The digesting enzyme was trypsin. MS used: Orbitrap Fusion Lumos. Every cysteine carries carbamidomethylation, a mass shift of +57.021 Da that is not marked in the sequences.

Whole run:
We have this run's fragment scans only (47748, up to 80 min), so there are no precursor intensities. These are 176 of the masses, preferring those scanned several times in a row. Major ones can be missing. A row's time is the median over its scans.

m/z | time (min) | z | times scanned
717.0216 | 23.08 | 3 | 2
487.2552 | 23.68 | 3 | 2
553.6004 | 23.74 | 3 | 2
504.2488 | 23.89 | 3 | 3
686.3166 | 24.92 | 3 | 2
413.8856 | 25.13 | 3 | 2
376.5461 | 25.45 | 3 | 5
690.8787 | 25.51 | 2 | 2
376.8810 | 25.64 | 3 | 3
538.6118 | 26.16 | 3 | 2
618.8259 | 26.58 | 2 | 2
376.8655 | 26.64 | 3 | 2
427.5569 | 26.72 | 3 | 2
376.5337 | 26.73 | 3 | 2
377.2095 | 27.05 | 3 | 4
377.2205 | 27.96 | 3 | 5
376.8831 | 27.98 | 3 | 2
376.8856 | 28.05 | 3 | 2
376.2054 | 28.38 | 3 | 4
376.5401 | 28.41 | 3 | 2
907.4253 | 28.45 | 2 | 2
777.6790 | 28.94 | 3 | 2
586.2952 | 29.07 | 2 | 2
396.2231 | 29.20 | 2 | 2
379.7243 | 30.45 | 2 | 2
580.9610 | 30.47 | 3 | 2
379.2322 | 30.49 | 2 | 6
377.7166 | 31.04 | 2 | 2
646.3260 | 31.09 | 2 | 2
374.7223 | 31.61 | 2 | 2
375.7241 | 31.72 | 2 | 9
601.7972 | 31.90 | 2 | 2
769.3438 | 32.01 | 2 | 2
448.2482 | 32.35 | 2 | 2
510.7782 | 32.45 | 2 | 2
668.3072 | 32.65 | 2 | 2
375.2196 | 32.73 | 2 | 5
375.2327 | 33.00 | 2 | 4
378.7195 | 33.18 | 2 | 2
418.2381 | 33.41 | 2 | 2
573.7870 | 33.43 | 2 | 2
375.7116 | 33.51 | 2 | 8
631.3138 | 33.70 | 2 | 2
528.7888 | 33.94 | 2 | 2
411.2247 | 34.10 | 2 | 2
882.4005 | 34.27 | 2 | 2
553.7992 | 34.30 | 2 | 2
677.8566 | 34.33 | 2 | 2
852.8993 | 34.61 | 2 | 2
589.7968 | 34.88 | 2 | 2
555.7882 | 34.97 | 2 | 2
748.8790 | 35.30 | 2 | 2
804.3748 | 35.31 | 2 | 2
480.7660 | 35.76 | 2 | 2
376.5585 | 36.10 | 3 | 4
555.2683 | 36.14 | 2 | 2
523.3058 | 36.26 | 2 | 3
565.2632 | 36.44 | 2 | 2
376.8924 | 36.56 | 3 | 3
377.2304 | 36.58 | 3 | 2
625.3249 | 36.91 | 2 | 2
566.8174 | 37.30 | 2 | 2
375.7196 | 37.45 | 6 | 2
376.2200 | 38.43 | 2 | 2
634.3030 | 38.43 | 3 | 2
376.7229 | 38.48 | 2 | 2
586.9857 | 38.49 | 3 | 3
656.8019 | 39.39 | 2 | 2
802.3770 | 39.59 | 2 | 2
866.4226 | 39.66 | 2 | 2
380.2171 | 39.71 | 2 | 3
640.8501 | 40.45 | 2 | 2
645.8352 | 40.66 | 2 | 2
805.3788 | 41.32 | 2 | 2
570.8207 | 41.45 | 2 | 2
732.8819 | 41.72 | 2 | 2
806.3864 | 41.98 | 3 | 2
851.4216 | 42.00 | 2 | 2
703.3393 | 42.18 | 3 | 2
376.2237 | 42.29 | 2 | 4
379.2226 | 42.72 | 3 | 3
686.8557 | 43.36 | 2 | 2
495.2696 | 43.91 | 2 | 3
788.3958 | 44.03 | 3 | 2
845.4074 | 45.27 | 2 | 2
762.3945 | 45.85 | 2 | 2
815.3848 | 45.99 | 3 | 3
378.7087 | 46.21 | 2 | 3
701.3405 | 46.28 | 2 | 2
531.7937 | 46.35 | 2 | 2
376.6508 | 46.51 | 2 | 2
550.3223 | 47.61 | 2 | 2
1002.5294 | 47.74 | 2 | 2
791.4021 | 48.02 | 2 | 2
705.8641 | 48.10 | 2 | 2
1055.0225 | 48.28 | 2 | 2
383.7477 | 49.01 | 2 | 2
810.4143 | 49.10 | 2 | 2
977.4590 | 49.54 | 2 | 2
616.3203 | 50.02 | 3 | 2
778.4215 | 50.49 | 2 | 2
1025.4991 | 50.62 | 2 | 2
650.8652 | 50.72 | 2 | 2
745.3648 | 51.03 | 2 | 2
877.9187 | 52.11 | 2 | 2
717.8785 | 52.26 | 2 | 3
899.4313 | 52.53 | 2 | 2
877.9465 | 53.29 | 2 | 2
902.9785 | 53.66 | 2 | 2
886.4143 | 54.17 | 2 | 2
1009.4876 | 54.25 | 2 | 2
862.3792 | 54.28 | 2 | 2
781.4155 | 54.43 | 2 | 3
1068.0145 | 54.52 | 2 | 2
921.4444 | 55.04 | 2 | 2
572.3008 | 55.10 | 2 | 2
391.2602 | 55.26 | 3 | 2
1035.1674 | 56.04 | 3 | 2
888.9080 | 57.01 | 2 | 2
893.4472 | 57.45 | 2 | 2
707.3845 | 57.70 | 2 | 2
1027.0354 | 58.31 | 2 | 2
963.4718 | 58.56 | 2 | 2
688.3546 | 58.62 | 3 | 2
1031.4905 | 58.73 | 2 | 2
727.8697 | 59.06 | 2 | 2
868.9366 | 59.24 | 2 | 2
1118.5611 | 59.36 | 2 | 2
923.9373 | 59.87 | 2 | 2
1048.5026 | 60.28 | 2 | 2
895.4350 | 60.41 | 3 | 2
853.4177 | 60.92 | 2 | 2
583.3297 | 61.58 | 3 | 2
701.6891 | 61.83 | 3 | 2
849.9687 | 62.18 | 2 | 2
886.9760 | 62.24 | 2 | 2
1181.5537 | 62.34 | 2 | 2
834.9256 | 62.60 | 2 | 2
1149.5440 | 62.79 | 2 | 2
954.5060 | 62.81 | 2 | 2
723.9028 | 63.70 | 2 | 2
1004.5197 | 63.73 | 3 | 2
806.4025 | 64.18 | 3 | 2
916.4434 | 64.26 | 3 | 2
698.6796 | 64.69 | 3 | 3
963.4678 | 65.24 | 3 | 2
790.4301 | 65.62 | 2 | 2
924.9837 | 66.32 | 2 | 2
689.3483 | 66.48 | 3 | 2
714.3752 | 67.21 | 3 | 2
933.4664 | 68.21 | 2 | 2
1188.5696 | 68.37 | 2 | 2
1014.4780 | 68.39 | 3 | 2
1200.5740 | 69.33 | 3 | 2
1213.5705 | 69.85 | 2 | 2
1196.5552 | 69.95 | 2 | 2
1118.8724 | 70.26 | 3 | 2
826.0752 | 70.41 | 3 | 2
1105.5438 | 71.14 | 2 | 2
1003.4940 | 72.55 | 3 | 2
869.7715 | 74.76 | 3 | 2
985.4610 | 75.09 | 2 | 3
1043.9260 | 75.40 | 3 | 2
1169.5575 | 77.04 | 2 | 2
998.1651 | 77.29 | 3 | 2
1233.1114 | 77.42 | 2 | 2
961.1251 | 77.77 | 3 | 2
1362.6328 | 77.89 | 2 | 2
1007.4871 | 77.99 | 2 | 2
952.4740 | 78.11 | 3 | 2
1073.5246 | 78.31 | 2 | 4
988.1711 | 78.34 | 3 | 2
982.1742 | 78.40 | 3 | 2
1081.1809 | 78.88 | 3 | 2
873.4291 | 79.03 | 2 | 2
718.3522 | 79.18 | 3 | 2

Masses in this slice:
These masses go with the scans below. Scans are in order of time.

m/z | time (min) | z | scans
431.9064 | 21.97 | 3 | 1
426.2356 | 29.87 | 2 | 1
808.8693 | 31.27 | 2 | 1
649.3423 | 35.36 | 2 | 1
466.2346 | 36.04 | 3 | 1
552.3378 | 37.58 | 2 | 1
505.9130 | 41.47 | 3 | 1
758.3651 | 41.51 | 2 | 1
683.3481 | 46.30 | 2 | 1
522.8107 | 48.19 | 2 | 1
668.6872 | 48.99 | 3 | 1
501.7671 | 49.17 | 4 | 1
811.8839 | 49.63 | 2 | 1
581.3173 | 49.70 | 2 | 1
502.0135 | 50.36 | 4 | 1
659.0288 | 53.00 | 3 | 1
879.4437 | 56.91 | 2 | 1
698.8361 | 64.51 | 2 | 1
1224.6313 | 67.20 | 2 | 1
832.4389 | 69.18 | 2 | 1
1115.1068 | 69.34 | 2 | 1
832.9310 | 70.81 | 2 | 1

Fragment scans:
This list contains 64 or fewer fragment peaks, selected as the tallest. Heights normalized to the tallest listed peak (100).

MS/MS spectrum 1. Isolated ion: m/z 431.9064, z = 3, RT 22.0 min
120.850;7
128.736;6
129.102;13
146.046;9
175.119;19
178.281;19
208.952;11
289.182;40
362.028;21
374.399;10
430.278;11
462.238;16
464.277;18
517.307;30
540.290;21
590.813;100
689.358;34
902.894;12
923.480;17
Matched peaks: 175.12 = y1; 430.28 = y4; 517.31 = y5; 689.36 = y7; 462.24 = y9(2+); 540.29 = y10(2+); 590.81 = y11(2+)
Ranked matches:
* ITRPHGN(+0.98)SGVVR (fairly high, 95%)

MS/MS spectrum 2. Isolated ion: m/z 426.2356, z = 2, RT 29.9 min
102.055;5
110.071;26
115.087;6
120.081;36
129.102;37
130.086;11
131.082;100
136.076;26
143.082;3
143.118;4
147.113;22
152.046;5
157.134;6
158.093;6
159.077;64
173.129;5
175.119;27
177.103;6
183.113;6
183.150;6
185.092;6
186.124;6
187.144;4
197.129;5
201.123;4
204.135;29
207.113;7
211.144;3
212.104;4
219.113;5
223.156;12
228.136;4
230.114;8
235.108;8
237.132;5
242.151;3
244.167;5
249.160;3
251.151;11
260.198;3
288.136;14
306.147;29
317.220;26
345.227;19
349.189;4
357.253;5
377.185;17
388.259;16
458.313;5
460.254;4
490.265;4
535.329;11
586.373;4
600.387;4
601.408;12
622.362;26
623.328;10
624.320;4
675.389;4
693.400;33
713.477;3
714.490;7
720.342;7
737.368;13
Matched peaks: 147.11 = y1; 204.14 = y2; 317.22 = y3; 388.26 = y4; 535.33 = y5; 622.36 = y6; 693.40 = y7; 159.08 = b2; 230.11 = b3; 129.10 = y1-18; 130.09 = y1-17; 186.12 = y2-18; 675.39 = y7-18; 212.10 = b3-18; 131.08 = a2; 115.09 = int. AA-28; 143.08 = int. AA; 207.11 = int. SF-28; 219.11 = int. FA; 235.11 = int. SF; 242.15 = int. ALG; 288.14 = int. ASF-18; 306.15 = int. ASF; 377.19 = int. AASF; 120.08 = imm(F)
Ranked matches:
* SAASFALGK (high, 99%)

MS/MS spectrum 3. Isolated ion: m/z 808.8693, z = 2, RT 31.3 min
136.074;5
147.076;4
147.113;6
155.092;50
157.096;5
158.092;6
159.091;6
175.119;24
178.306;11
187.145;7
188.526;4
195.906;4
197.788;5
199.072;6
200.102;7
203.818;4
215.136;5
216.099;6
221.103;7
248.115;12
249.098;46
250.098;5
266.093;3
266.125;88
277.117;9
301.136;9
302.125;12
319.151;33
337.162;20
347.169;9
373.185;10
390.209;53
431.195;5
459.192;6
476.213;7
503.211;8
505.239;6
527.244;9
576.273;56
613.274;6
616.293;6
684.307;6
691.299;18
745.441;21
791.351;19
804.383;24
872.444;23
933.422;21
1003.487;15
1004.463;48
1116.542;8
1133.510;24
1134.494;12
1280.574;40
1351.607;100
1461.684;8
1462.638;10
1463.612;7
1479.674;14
Matched peaks: 175.12 = y1; 390.21 = y3; 505.24 = y4; 576.27 = y5; 691.30 = y6; 804.38 = y7; 933.42 = y8; 1004.46 = y9; 1133.51 = y10; 1280.57 = y11; 1351.61 = y12; 1479.67 = y13; 266.13 = b2; 337.16 = b3; 613.27 = b5; 684.31 = b6; 158.09 = y1-17; 373.19 = y3-17; 1462.64 = y13-17; 248.12 = b2-18; 249.10 = b2-17; 319.15 = b3-18; 200.10 = int. QA; 216.10 = int. QS; 277.12 = int. FE; 347.17 = int. QAF; 476.21 = int. QAFE
Ranked matches:
* HQAFEAELN(+0.98)AN(+0.98)QSR (high, 99%)

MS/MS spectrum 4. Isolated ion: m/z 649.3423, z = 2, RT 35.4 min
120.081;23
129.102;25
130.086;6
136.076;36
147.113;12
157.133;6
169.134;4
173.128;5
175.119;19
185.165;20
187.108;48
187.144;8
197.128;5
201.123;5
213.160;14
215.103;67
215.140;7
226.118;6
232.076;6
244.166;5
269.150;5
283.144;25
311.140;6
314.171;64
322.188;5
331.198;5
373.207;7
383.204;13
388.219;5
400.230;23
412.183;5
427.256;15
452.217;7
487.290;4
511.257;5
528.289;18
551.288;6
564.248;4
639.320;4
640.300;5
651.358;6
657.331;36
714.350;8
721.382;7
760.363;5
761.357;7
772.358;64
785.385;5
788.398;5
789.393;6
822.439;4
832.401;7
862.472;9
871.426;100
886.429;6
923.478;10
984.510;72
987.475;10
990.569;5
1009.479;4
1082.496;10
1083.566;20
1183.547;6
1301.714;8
Matched peaks: 175.12 = y1; 400.23 = y3; 528.29 = y4; 657.33 = y5; 772.36 = y6; 871.43 = y7; 984.51 = y8; 215.10 = b2; 314.17 = b3; 427.26 = b4; 383.20 = y3-17; 639.32 = y5-18; 640.30 = y5-17; 187.11 = a2; 185.17 = int. VI-28; 213.16 = int. VI; 226.12 = int. QP
Ranked matches:
* N(+0.98)VVIVDEQPQR (high, 98%)

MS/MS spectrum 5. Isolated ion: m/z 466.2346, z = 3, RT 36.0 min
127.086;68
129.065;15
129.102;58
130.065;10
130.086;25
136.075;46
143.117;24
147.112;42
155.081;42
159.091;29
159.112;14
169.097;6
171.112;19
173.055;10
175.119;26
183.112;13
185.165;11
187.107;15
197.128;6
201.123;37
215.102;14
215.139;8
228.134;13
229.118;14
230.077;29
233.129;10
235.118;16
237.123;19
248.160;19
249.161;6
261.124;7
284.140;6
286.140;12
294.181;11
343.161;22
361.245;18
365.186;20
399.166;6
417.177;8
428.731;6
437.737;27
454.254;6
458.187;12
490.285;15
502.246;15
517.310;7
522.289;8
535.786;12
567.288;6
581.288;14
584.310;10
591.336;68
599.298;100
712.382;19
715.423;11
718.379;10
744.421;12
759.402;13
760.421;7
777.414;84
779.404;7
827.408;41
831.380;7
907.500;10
Matched peaks: 147.11 = y1; 365.19 = y3; 502.25 = y4; 599.30 = y5; 712.38 = y6; 827.41 = y7; 129.07 = b2; 228.13 = b3; 343.16 = b4; 129.10 = y1-18; 130.09 = y1-17; 261.12 = y2-17; 581.29 = y5-18; 230.08 = int. DGG; 286.14 = int. AVD
Ranked matches:
* GAVDGGLDIPHSMK (high, 99%)

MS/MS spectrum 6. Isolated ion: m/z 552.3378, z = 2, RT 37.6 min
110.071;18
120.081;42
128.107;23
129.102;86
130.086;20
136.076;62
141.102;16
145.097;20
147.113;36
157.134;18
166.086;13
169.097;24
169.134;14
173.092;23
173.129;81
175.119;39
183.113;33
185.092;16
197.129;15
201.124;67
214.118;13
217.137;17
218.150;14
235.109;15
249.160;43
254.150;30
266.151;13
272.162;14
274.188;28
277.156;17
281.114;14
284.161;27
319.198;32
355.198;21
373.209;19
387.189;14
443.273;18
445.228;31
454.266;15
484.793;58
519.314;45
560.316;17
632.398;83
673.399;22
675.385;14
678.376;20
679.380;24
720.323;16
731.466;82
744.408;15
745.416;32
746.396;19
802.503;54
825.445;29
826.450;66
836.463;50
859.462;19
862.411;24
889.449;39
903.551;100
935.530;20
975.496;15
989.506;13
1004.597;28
Matched peaks: 147.11 = y1; 218.15 = y2; 319.20 = y3; 519.31 = y5; 632.40 = y6; 731.47 = y7; 802.50 = y8; 903.55 = y9; 1004.60 = y10; 201.12 = b2; 373.21 = b4; 129.10 = y1-18; 130.09 = y1-17; 443.27 = y9-18(2+); 183.11 = b2-18; 284.16 = b3-18; 355.20 = b4-18; 454.27 = b5-18; 173.13 = a2; 254.15 = int. TAV-18; 272.16 = int. TAV
Ranked matches:
* VTTAVLSITAK (high, 99%)

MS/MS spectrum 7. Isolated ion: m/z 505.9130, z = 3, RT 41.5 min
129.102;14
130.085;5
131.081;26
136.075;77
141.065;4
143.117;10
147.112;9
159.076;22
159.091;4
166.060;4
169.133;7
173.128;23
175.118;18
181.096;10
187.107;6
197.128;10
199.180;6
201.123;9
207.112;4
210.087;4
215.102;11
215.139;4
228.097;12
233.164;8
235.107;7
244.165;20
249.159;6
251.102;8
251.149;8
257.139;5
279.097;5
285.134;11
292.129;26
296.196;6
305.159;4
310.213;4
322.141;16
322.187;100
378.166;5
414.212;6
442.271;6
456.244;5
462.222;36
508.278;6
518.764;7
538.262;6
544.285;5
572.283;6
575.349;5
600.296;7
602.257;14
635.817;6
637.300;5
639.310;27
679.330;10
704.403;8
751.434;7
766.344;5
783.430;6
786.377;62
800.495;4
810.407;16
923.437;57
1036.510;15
Matched peaks: 175.12 = y1; 322.19 = y2; 538.26 = y4; 639.31 = y5; 786.38 = y6; 923.44 = y7; 462.22 = y7(2+); 518.76 = y8(2+); 600.30 = y9(2+); 635.82 = y10(2+); 679.33 = y11(2+); 159.08 = b2; 305.16 = y2-17; 141.07 = b2-18; 228.10 = b3-18; 131.08 = a2; 207.11 = int. AY-28; 235.11 = int. AY; 251.15 = int. IH; 257.14 = int. HF-28; 285.13 = int. HF; 322.14 = int. SAY; 414.21 = int. YIH; 136.08 = imm(Y)
Ranked matches:
* ASSAYIHFTTDFR (high, 99%)

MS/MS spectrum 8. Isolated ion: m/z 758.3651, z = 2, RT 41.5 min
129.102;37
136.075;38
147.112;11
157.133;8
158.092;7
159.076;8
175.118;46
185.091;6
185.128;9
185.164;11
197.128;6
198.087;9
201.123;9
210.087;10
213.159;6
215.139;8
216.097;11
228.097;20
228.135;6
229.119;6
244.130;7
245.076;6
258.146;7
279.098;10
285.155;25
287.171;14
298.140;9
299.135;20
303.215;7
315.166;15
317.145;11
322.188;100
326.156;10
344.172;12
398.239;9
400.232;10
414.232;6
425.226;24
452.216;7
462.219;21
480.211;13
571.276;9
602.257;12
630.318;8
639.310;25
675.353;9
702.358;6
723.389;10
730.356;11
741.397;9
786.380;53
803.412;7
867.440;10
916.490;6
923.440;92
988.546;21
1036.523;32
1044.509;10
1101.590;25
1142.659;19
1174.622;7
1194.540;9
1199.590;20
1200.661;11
Same neutral mass as scan 7, in a different charge state and at about the same time. The peaks in common include scan 7's b2, y1, y2, y5, y6, y7 and y7(2+).
Matched peaks: 175.12 = y1; 322.19 = y2; 639.31 = y5; 786.38 = y6; 923.44 = y7; 462.22 = y7(2+); 1036.52 = y8; 1199.59 = y9; 159.08 = b2; 317.15 = b4; 480.21 = b5; 730.36 = b7; 1194.54 = b11; 158.09 = y1-17; 228.10 = b3-18; 299.14 = b4-18; 452.22 = a5; 702.36 = a7; 136.08 = imm(Y)
Ranked matches:
* ASSAYIHFTTDFR (high, 99%)

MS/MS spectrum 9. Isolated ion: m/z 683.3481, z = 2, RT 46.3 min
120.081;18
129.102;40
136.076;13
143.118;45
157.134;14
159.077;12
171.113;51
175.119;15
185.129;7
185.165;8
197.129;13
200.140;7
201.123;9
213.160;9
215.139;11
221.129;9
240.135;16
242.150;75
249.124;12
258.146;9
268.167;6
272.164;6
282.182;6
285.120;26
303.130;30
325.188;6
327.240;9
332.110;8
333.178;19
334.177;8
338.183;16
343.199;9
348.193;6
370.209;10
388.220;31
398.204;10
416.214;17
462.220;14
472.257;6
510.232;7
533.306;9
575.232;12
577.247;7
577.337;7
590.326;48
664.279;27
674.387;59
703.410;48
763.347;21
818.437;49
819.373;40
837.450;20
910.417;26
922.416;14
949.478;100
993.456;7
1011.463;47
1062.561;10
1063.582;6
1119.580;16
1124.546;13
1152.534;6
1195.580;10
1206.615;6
Matched peaks: 333.18 = y3; 462.22 = y4; 577.25 = y5; 664.28 = y6; 763.35 = y7; 910.42 = y8; 1011.46 = y9; 1124.55 = y10; 1195.58 = y11; 171.11 = b2; 242.15 = b3; 993.46 = y9-18; 143.12 = a2; 332.11 = int. SDE; 334.18 = int. FVS; 348.19 = int. TFV; 120.08 = imm(F)
Ranked matches:
* GLAITFVSDEKDA (high, 99%)

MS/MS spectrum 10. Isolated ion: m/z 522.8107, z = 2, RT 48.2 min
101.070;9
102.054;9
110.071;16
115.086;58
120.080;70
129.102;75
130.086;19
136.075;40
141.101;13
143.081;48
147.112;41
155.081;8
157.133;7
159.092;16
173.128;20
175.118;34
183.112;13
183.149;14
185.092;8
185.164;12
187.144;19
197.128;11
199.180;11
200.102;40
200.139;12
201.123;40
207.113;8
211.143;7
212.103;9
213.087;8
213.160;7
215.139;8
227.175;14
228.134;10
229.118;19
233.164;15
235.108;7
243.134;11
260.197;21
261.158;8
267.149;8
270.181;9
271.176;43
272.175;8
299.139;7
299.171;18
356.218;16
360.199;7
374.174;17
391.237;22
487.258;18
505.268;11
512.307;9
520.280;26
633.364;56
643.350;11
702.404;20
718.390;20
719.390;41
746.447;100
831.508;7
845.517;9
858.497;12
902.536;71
Matched peaks: 147.11 = y1; 260.20 = y2; 391.24 = y3; 520.28 = y4; 633.36 = y5; 746.45 = y6; 845.52 = y7; 902.54 = y8; 143.08 = b2; 200.10 = b3; 299.17 = b4; 129.10 = y1-18; 130.09 = y1-17; 115.09 = a2; 271.18 = a4; 228.13 = int. AGV; 270.18 = int. GVI; 356.22 = int. ILE; 374.17 = int. LEM; 487.26 = int. ILEM; 102.05 = imm(E)
Ranked matches:
* AAGVILEMIK (high, 99%)

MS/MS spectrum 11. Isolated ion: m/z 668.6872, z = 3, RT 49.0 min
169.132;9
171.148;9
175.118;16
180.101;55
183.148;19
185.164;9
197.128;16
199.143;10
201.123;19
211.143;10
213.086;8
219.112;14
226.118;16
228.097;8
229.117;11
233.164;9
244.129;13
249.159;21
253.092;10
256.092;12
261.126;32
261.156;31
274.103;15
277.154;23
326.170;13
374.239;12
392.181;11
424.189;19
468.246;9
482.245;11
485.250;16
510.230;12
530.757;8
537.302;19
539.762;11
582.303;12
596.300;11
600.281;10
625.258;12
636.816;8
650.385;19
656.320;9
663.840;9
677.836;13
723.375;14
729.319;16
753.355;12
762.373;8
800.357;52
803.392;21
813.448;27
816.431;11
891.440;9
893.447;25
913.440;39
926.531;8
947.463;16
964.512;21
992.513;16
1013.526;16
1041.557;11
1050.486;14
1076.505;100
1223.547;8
Matched peaks: 261.16 = y2; 374.24 = y3; 537.30 = y4; 650.39 = y5; 813.45 = y6; 926.53 = y7; 1041.56 = y8; 816.43 = y13(2+); 274.10 = b3; 510.23 = b5; 625.26 = b6; 753.36 = b7; 482.25 = b9(2+); 539.76 = b10(2+); 596.30 = b11(2+); 677.84 = b12(2+); 244.13 = y2-17; 256.09 = b3-18; 530.76 = b10-18(2+); 326.17 = int. PLD; 392.18 = int. DIY
Ranked matches:
* DGTVHDKPLDIYLYLNK (high, 99%)

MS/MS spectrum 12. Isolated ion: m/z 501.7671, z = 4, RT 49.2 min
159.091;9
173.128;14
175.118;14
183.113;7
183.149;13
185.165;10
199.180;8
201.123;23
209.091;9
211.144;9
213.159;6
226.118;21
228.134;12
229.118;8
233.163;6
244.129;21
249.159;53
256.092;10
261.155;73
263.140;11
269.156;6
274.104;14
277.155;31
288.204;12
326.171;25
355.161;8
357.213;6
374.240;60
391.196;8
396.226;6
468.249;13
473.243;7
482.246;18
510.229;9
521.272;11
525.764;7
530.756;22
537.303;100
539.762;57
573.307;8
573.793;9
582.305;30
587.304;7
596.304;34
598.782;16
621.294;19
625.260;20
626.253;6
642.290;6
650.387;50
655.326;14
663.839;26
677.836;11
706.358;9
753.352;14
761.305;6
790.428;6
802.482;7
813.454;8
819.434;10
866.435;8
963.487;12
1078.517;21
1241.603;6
The same neutral mass as scan 11, in a different charge state and at about the same time. Shared peaks include scan 11's b10(2+), b11(2+), b12(2+), y2, y3, y4, y5 and y6.
Matched peaks: 261.16 = y2; 374.24 = y3; 537.30 = y4; 269.16 = y4(2+); 650.39 = y5; 813.45 = y6; 274.10 = b3; 510.23 = b5; 625.26 = b6; 753.35 = b7; 963.49 = b9; 482.25 = b9(2+); 1078.52 = b10; 539.76 = b10(2+); 596.30 = b11(2+); 677.84 = b12(2+); 244.13 = y2-17; 357.21 = y3-17; 256.09 = b3-18; 355.16 = b4-18; 473.24 = b9-18(2+); 530.76 = b10-18(2+); 587.30 = b11-18(2+); 173.13 = int. TV-28; 183.11 = int. TV-18; 183.15 = int. PL-28; 201.12 = int. TV; 211.14 = int. PL; 228.13 = int. LN; 229.12 = int. LD; 249.16 = int. IY-28; 277.16 = int. IY; 326.17 = int. PLD; 391.20 = int. YLN
Ranked matches:
* DGTVHDKPLDIYLYLNK (high, 99%)

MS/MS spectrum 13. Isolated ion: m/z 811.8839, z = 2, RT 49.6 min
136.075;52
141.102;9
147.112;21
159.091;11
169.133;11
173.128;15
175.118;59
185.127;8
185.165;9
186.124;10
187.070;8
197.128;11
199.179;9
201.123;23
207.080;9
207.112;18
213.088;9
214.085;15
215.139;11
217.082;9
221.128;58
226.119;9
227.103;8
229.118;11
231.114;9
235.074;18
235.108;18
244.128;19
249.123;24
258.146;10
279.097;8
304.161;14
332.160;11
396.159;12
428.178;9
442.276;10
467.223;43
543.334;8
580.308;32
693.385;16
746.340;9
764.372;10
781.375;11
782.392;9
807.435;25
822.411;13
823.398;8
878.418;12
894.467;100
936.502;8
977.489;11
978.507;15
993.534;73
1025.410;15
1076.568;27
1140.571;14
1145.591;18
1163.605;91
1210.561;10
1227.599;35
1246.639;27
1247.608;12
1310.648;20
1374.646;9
Matched peaks: 175.12 = y1; 304.16 = y2; 467.22 = y3; 580.31 = y4; 693.39 = y5; 807.44 = y6; 894.47 = y7; 993.53 = y8; 1140.57 = y9; 1227.60 = y10; 1374.65 = y11; 249.12 = b2; 396.16 = b3; 1076.57 = y9-64; 1163.61 = y10-64; 231.11 = b2-18; 332.16 = b3-64; 221.13 = a2; 207.08 = int. M(+15.99)S-28; 235.07 = int. M(+15.99)S; 136.08 = imm(Y)
Ranked matches:
* TFM(+15.99)SM(+15.99)VSNLLYER (high, 99%)

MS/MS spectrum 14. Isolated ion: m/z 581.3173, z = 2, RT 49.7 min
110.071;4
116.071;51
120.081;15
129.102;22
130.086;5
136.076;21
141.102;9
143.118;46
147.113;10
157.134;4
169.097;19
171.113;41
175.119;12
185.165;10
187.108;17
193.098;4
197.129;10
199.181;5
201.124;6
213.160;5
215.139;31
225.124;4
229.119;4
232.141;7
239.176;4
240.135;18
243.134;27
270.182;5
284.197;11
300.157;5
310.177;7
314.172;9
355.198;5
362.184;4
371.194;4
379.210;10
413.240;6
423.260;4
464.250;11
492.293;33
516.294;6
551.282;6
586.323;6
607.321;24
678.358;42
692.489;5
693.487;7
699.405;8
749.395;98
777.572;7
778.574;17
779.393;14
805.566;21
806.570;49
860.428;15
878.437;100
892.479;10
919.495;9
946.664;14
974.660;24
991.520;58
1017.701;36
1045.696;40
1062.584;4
Matched peaks: 175.12 = y1; 232.14 = y2; 379.21 = y3; 492.29 = y4; 607.32 = y5; 678.36 = y6; 749.40 = y7; 878.44 = y8; 991.52 = y9; 171.11 = b2; 284.20 = b3; 413.24 = b4; 362.18 = y3-17; 860.43 = y8-18; 143.12 = a2; 185.17 = int. VI-28; 201.12 = int. N(+0.98)L-28; 213.16 = int. VI; 215.14 = int. IE-28; 225.12 = int. IE-18; 229.12 = int. N(+0.98)L; 243.13 = int. IE; 300.16 = int. AN(+0.98)L; 314.17 = int. IEA; 371.19 = int. AAN(+0.98)L; 120.08 = imm(F)
Ranked matches:
* AVIEAAN(+0.98)LFGR (high, 99%)

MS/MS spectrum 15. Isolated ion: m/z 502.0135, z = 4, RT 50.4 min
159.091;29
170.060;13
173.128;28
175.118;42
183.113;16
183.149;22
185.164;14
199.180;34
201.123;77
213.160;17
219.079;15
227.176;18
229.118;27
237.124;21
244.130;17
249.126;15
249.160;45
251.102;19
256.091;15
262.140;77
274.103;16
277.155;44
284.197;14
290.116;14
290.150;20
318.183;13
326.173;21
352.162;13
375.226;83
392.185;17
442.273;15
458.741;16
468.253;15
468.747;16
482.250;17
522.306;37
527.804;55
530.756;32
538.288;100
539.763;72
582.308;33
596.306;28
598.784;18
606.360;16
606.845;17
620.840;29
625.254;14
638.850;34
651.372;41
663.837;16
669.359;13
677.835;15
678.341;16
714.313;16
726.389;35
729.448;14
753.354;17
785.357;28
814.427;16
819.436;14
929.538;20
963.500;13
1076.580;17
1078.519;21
Compared with scan 11, this peptide measures about 0.99 Da heavier. Recurring here: scan 11's b3, b6, b7, b9(2+), b10(2+), b11(2+) and b12(2+). Moved by the same mass: scan 11's y2 to 262.14, y3 to 375.23, y4 to 538.29, y5 to 651.37, y6 to 814.43.
Matched peaks: 262.14 = y2; 375.23 = y3; 538.29 = y4; 651.37 = y5; 814.43 = y6; 274.10 = b3; 625.25 = b6; 753.35 = b7; 963.50 = b9; 482.25 = b9(2+); 1078.52 = b10; 539.76 = b10(2+); 596.31 = b11(2+); 677.84 = b12(2+); 244.13 = y2-18; 256.09 = b3-18; 530.76 = b10-18(2+); 326.17 = int. PLD; 352.16 = int. VHD; 392.19 = int. DIY; 678.34 = b12(2+)+i
Ranked matches:
* DGTVHDKPLDIYLYLN(+0.98)K (high, 98%)

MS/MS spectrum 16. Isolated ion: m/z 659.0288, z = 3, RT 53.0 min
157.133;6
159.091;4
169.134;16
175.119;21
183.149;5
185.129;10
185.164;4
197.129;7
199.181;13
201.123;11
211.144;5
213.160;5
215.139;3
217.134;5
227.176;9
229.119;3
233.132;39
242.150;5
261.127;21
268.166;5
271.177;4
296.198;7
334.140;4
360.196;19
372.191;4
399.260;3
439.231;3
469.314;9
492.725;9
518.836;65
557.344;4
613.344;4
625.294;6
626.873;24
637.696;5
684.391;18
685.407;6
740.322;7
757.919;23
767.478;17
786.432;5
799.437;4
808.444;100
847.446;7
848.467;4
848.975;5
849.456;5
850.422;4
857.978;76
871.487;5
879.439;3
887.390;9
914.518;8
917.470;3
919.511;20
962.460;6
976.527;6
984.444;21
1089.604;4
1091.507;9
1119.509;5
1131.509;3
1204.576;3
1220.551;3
Matched peaks: 175.12 = y1; 557.34 = y5; 767.48 = y7; 518.84 = y9(2+); 626.87 = y11(2+); 684.39 = y12(2+); 757.92 = y13(2+); 808.44 = y14(2+); 857.98 = y15(2+); 914.52 = y16(2+); 261.13 = b2; 360.20 = b3; 799.44 = y14-18(2+); 848.98 = y15-18(2+); 197.13 = b2-64; 296.20 = b3-64; 233.13 = a2; 637.70 = prec-64(3+); 183.15 = int. PL-28; 185.16 = int. LV-28; 201.12 = int. VT; 211.14 = int. PL; 213.16 = int. LV; 229.12 = int. DL
Ranked matches:
* M(+15.99)LVTFDTDLRPLPVSVR (high, 99%)

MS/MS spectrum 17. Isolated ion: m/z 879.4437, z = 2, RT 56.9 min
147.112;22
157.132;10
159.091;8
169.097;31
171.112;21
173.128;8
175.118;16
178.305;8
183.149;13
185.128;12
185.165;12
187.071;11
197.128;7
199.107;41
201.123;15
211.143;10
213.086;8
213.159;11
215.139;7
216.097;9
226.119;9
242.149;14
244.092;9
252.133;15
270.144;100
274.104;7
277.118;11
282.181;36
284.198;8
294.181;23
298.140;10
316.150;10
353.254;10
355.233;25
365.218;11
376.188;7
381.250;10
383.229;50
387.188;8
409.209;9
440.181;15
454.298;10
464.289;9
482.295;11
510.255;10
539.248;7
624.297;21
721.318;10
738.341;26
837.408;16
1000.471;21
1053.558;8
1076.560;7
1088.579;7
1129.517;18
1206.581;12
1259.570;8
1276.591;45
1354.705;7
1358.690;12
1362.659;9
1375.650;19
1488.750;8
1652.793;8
Matched peaks: 147.11 = y1; 294.18 = y2; 409.21 = y3; 510.26 = y4; 624.30 = y5; 738.34 = y6; 837.41 = y7; 1000.47 = y8; 1129.52 = y9; 1276.59 = y10; 1375.65 = y11; 199.11 = b2; 270.14 = b3; 383.23 = b4; 482.30 = b5; 721.32 = y6-17; 252.13 = b3-18; 365.22 = b4-18; 464.29 = b5-18; 171.11 = a2; 242.15 = a3; 355.23 = a4; 454.30 = a5; 157.13 = int. AL-28; 169.10 = int. PA; 185.13 = int. AL; 185.17 = int. LV-28; 213.16 = int. LV; 216.10 = int. NT; 277.12 = int. FE; 282.18 = int. PAL; 284.20 = int. ALV; 376.19 = int. VFE; 381.25 = int. PALV; 440.18 = int. FEY; 539.25 = int. VFEY
Ranked matches:
* TPALVFEYVNNTDFK (high, 99%)

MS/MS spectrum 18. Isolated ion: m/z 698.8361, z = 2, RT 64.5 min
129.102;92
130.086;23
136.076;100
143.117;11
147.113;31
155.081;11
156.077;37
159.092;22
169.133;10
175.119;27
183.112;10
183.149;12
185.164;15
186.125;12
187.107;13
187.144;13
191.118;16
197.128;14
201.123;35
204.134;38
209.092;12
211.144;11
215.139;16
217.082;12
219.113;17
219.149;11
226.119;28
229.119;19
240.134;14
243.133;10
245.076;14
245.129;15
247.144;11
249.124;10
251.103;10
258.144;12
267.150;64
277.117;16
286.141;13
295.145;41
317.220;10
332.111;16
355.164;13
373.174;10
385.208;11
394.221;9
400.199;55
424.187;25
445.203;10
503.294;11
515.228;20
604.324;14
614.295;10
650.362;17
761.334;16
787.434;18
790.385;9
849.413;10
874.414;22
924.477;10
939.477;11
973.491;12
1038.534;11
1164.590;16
Matched peaks: 156.08 = y1; 400.20 = y3; 515.23 = y4; 614.30 = y5; 761.33 = y6; 874.41 = y7; 973.49 = y8; 295.15 = b2; 424.19 = b3; 1038.53 = y9-64; 267.15 = a2
Ranked matches:
* FFEVIM(+15.99)VDPFH (high, 99%)

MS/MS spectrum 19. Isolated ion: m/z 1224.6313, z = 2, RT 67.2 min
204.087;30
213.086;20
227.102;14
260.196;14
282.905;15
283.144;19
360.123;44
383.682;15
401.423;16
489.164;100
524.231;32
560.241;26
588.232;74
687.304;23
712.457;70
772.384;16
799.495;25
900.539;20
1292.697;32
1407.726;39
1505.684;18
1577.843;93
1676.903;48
Matched peaks: 260.20 = y2; 712.46 = y6; 799.50 = y7; 900.54 = y8; 1292.70 = y12; 1407.73 = y13; 1577.84 = y15; 1676.90 = y16; 213.09 = int. PD; 227.10 = int. PE; 360.12 = int. PDM(+15.99); 489.16 = int. PDM(+15.99)E; 588.23 = int. PDM(+15.99)EV; 687.30 = int. PDM(+15.99)EVV
Ranked matches:
* ALPDM(+15.99)EVVGLN(+0.98)FSSATSPELLLK (fairly high, 90%)

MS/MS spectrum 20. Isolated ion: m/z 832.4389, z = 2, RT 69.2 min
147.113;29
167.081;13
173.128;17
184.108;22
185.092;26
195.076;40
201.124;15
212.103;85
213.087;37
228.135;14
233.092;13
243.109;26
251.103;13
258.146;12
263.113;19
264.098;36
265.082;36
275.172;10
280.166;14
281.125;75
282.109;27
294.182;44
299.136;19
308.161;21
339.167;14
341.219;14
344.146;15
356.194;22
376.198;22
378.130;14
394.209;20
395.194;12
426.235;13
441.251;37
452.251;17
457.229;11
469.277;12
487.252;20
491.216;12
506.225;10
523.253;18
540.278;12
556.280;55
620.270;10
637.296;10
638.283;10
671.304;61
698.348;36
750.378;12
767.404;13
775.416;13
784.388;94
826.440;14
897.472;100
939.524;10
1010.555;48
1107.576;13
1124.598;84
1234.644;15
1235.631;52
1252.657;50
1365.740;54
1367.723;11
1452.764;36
Matched peaks: 147.11 = y1; 294.18 = y2; 441.25 = y3; 556.28 = y4; 671.30 = y5; 784.39 = y6; 897.47 = y7; 1010.56 = y8; 1124.60 = y9; 1252.66 = y10; 1365.74 = y11; 1452.76 = y12; 775.42 = y13(2+); 212.10 = b2; 299.14 = b3; 540.28 = b5; 767.40 = b7; 1107.58 = y9-17; 1234.64 = y10-18; 1235.63 = y10-17; 195.08 = b2-17; 281.13 = b3-18; 282.11 = b3-17; 394.21 = b4-18; 395.19 = b4-17; 523.25 = b5-17; 637.30 = b6-17; 750.38 = b7-17; 184.11 = a2; 167.08 = int. PS-18; 173.13 = int. SL-28; 185.09 = int. PS; 201.12 = int. SL; 228.14 = int. NL; 243.11 = int. QN; 341.22 = int. NLL; 344.15 = int. LDD; 356.19 = int. LQN; 378.13 = int. DDF; 426.24 = int. PSLQ; 457.23 = int. LLDD; 469.28 = int. LQNL; 491.22 = int. LDDF
Ranked matches:
* NPSLQNLLLDDFFK (high, 99%)

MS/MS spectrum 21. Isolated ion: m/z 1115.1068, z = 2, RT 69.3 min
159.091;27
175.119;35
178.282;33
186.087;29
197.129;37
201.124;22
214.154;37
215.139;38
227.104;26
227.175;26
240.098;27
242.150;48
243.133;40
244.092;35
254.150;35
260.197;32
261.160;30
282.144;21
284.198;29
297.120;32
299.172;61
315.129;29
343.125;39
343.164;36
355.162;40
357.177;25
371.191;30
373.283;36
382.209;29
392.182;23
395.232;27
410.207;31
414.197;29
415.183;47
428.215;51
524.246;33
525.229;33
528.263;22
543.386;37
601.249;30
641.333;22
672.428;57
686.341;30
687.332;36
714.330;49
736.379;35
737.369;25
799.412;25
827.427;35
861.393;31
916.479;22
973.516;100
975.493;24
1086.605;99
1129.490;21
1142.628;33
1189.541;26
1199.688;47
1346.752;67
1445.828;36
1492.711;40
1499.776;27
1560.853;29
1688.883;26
Matched peaks: 260.20 = y2; 373.28 = y3; 543.39 = y5; 672.43 = y6; 973.52 = y9; 1086.61 = y10; 1199.69 = y11; 1346.75 = y12; 1445.83 = y13; 1560.85 = y14; 1688.88 = y15; 243.13 = b2; 371.19 = b3; 428.22 = b4; 410.21 = b4-18; 215.14 = a2; 284.20 = int. ILG; 297.12 = int. EQG-18; 299.17 = int. QGI; 315.13 = int. EQG; 357.18 = int. IQD; 414.20 = int. GIQD; 415.18 = int. LGED
Ranked matches:
* LEQGIQDVFILGEDEGLILK (high, 99%)

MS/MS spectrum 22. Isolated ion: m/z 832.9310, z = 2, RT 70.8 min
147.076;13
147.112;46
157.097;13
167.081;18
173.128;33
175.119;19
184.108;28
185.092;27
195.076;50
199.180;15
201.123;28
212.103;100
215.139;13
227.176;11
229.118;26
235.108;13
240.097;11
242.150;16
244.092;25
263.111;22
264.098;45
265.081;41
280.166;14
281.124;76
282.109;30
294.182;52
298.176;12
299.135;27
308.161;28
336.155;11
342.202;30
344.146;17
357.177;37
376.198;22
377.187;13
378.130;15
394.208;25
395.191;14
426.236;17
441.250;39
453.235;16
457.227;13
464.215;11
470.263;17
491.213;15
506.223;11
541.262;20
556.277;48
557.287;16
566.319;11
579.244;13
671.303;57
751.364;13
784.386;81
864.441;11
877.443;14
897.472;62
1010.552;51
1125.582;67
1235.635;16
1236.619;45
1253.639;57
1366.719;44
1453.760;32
Compared with scan 20, the neutral mass is about 0.98 Da heavier. Recurring here: scan 20's y1, y2, y3, y4, y5, y6, y7 and y8. Shifted by that mass: scan 20's y9 to 1125.58, y10 to 1253.64, y11 to 1366.72, y12 to 1453.76.
Matched peaks: 147.11 = y1; 294.18 = y2; 441.25 = y3; 556.28 = y4; 671.30 = y5; 784.39 = y6; 897.47 = y7; 1010.55 = y8; 1125.58 = y9; 1253.64 = y10; 1366.72 = y11; 1453.76 = y12; 212.10 = b2; 299.14 = b3; 1235.64 = y10-18; 1236.62 = y10-17; 195.08 = b2-17; 281.12 = b3-18; 282.11 = b3-17; 394.21 = b4-18; 395.19 = b4-17; 751.36 = b7-17; 864.44 = b8-17; 184.11 = a2; 157.10 = int. PS-28; 167.08 = int. PS-18; 173.13 = int. SL-28; 185.09 = int. PS; 199.18 = int. LL-28; 201.12 = int. SL; 227.18 = int. LL; 229.12 = int. N(+0.98)L; 242.15 = int. LQ; 244.09 = int. QN(+0.98); 280.17 = int. PSL-18; 298.18 = int. PSL; 342.20 = int. N(+0.98)LL; 344.15 = int. LDD; 357.18 = int. LQN(+0.98); 378.13 = int. DDF; 426.24 = int. PSLQ; 457.23 = int. LLDD; 470.26 = int. LQN(+0.98)L; 491.21 = int. LDDF; 541.26 = int. PSLQN(+0.98)
Ranked matches:
* NPSLQN(+0.98)LLLDDFFK (high, 98%)

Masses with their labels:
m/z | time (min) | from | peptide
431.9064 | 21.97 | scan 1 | ITRPHGN(+0.98)SGVVR
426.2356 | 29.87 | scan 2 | SAASFALGK
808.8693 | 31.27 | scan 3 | HQAFEAELN(+0.98)AN(+0.98)QSR
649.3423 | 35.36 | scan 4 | N(+0.98)VVIVDEQPQR
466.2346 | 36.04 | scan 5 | GAVDGGLDIPHSMK
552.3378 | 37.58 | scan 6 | VTTAVLSITAK
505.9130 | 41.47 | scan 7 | ASSAYIHFTTDFR
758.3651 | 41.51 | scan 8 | ASSAYIHFTTDFR
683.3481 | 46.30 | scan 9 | GLAITFVSDEKDA
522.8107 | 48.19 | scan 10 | AAGVILEMIK
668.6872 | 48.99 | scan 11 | DGTVHDKPLDIYLYLNK
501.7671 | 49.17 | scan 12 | DGTVHDKPLDIYLYLNK
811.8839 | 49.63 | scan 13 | TFM(+15.99)SM(+15.99)VSNLLYER
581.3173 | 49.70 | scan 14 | AVIEAAN(+0.98)LFGR
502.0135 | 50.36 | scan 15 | DGTVHDKPLDIYLYLN(+0.98)K
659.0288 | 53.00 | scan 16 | M(+15.99)LVTFDTDLRPLPVSVR
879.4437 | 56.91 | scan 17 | TPALVFEYVNNTDFK
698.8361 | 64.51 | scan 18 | FFEVIM(+15.99)VDPFH
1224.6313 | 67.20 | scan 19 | ALPDM(+15.99)EVVGLN(+0.98)FSSATSPELLLK
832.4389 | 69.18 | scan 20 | NPSLQNLLLDDFFK
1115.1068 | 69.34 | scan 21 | LEQGIQDVFILGEDEGLILK
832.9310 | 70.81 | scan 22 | NPSLQN(+0.98)LLLDDFFK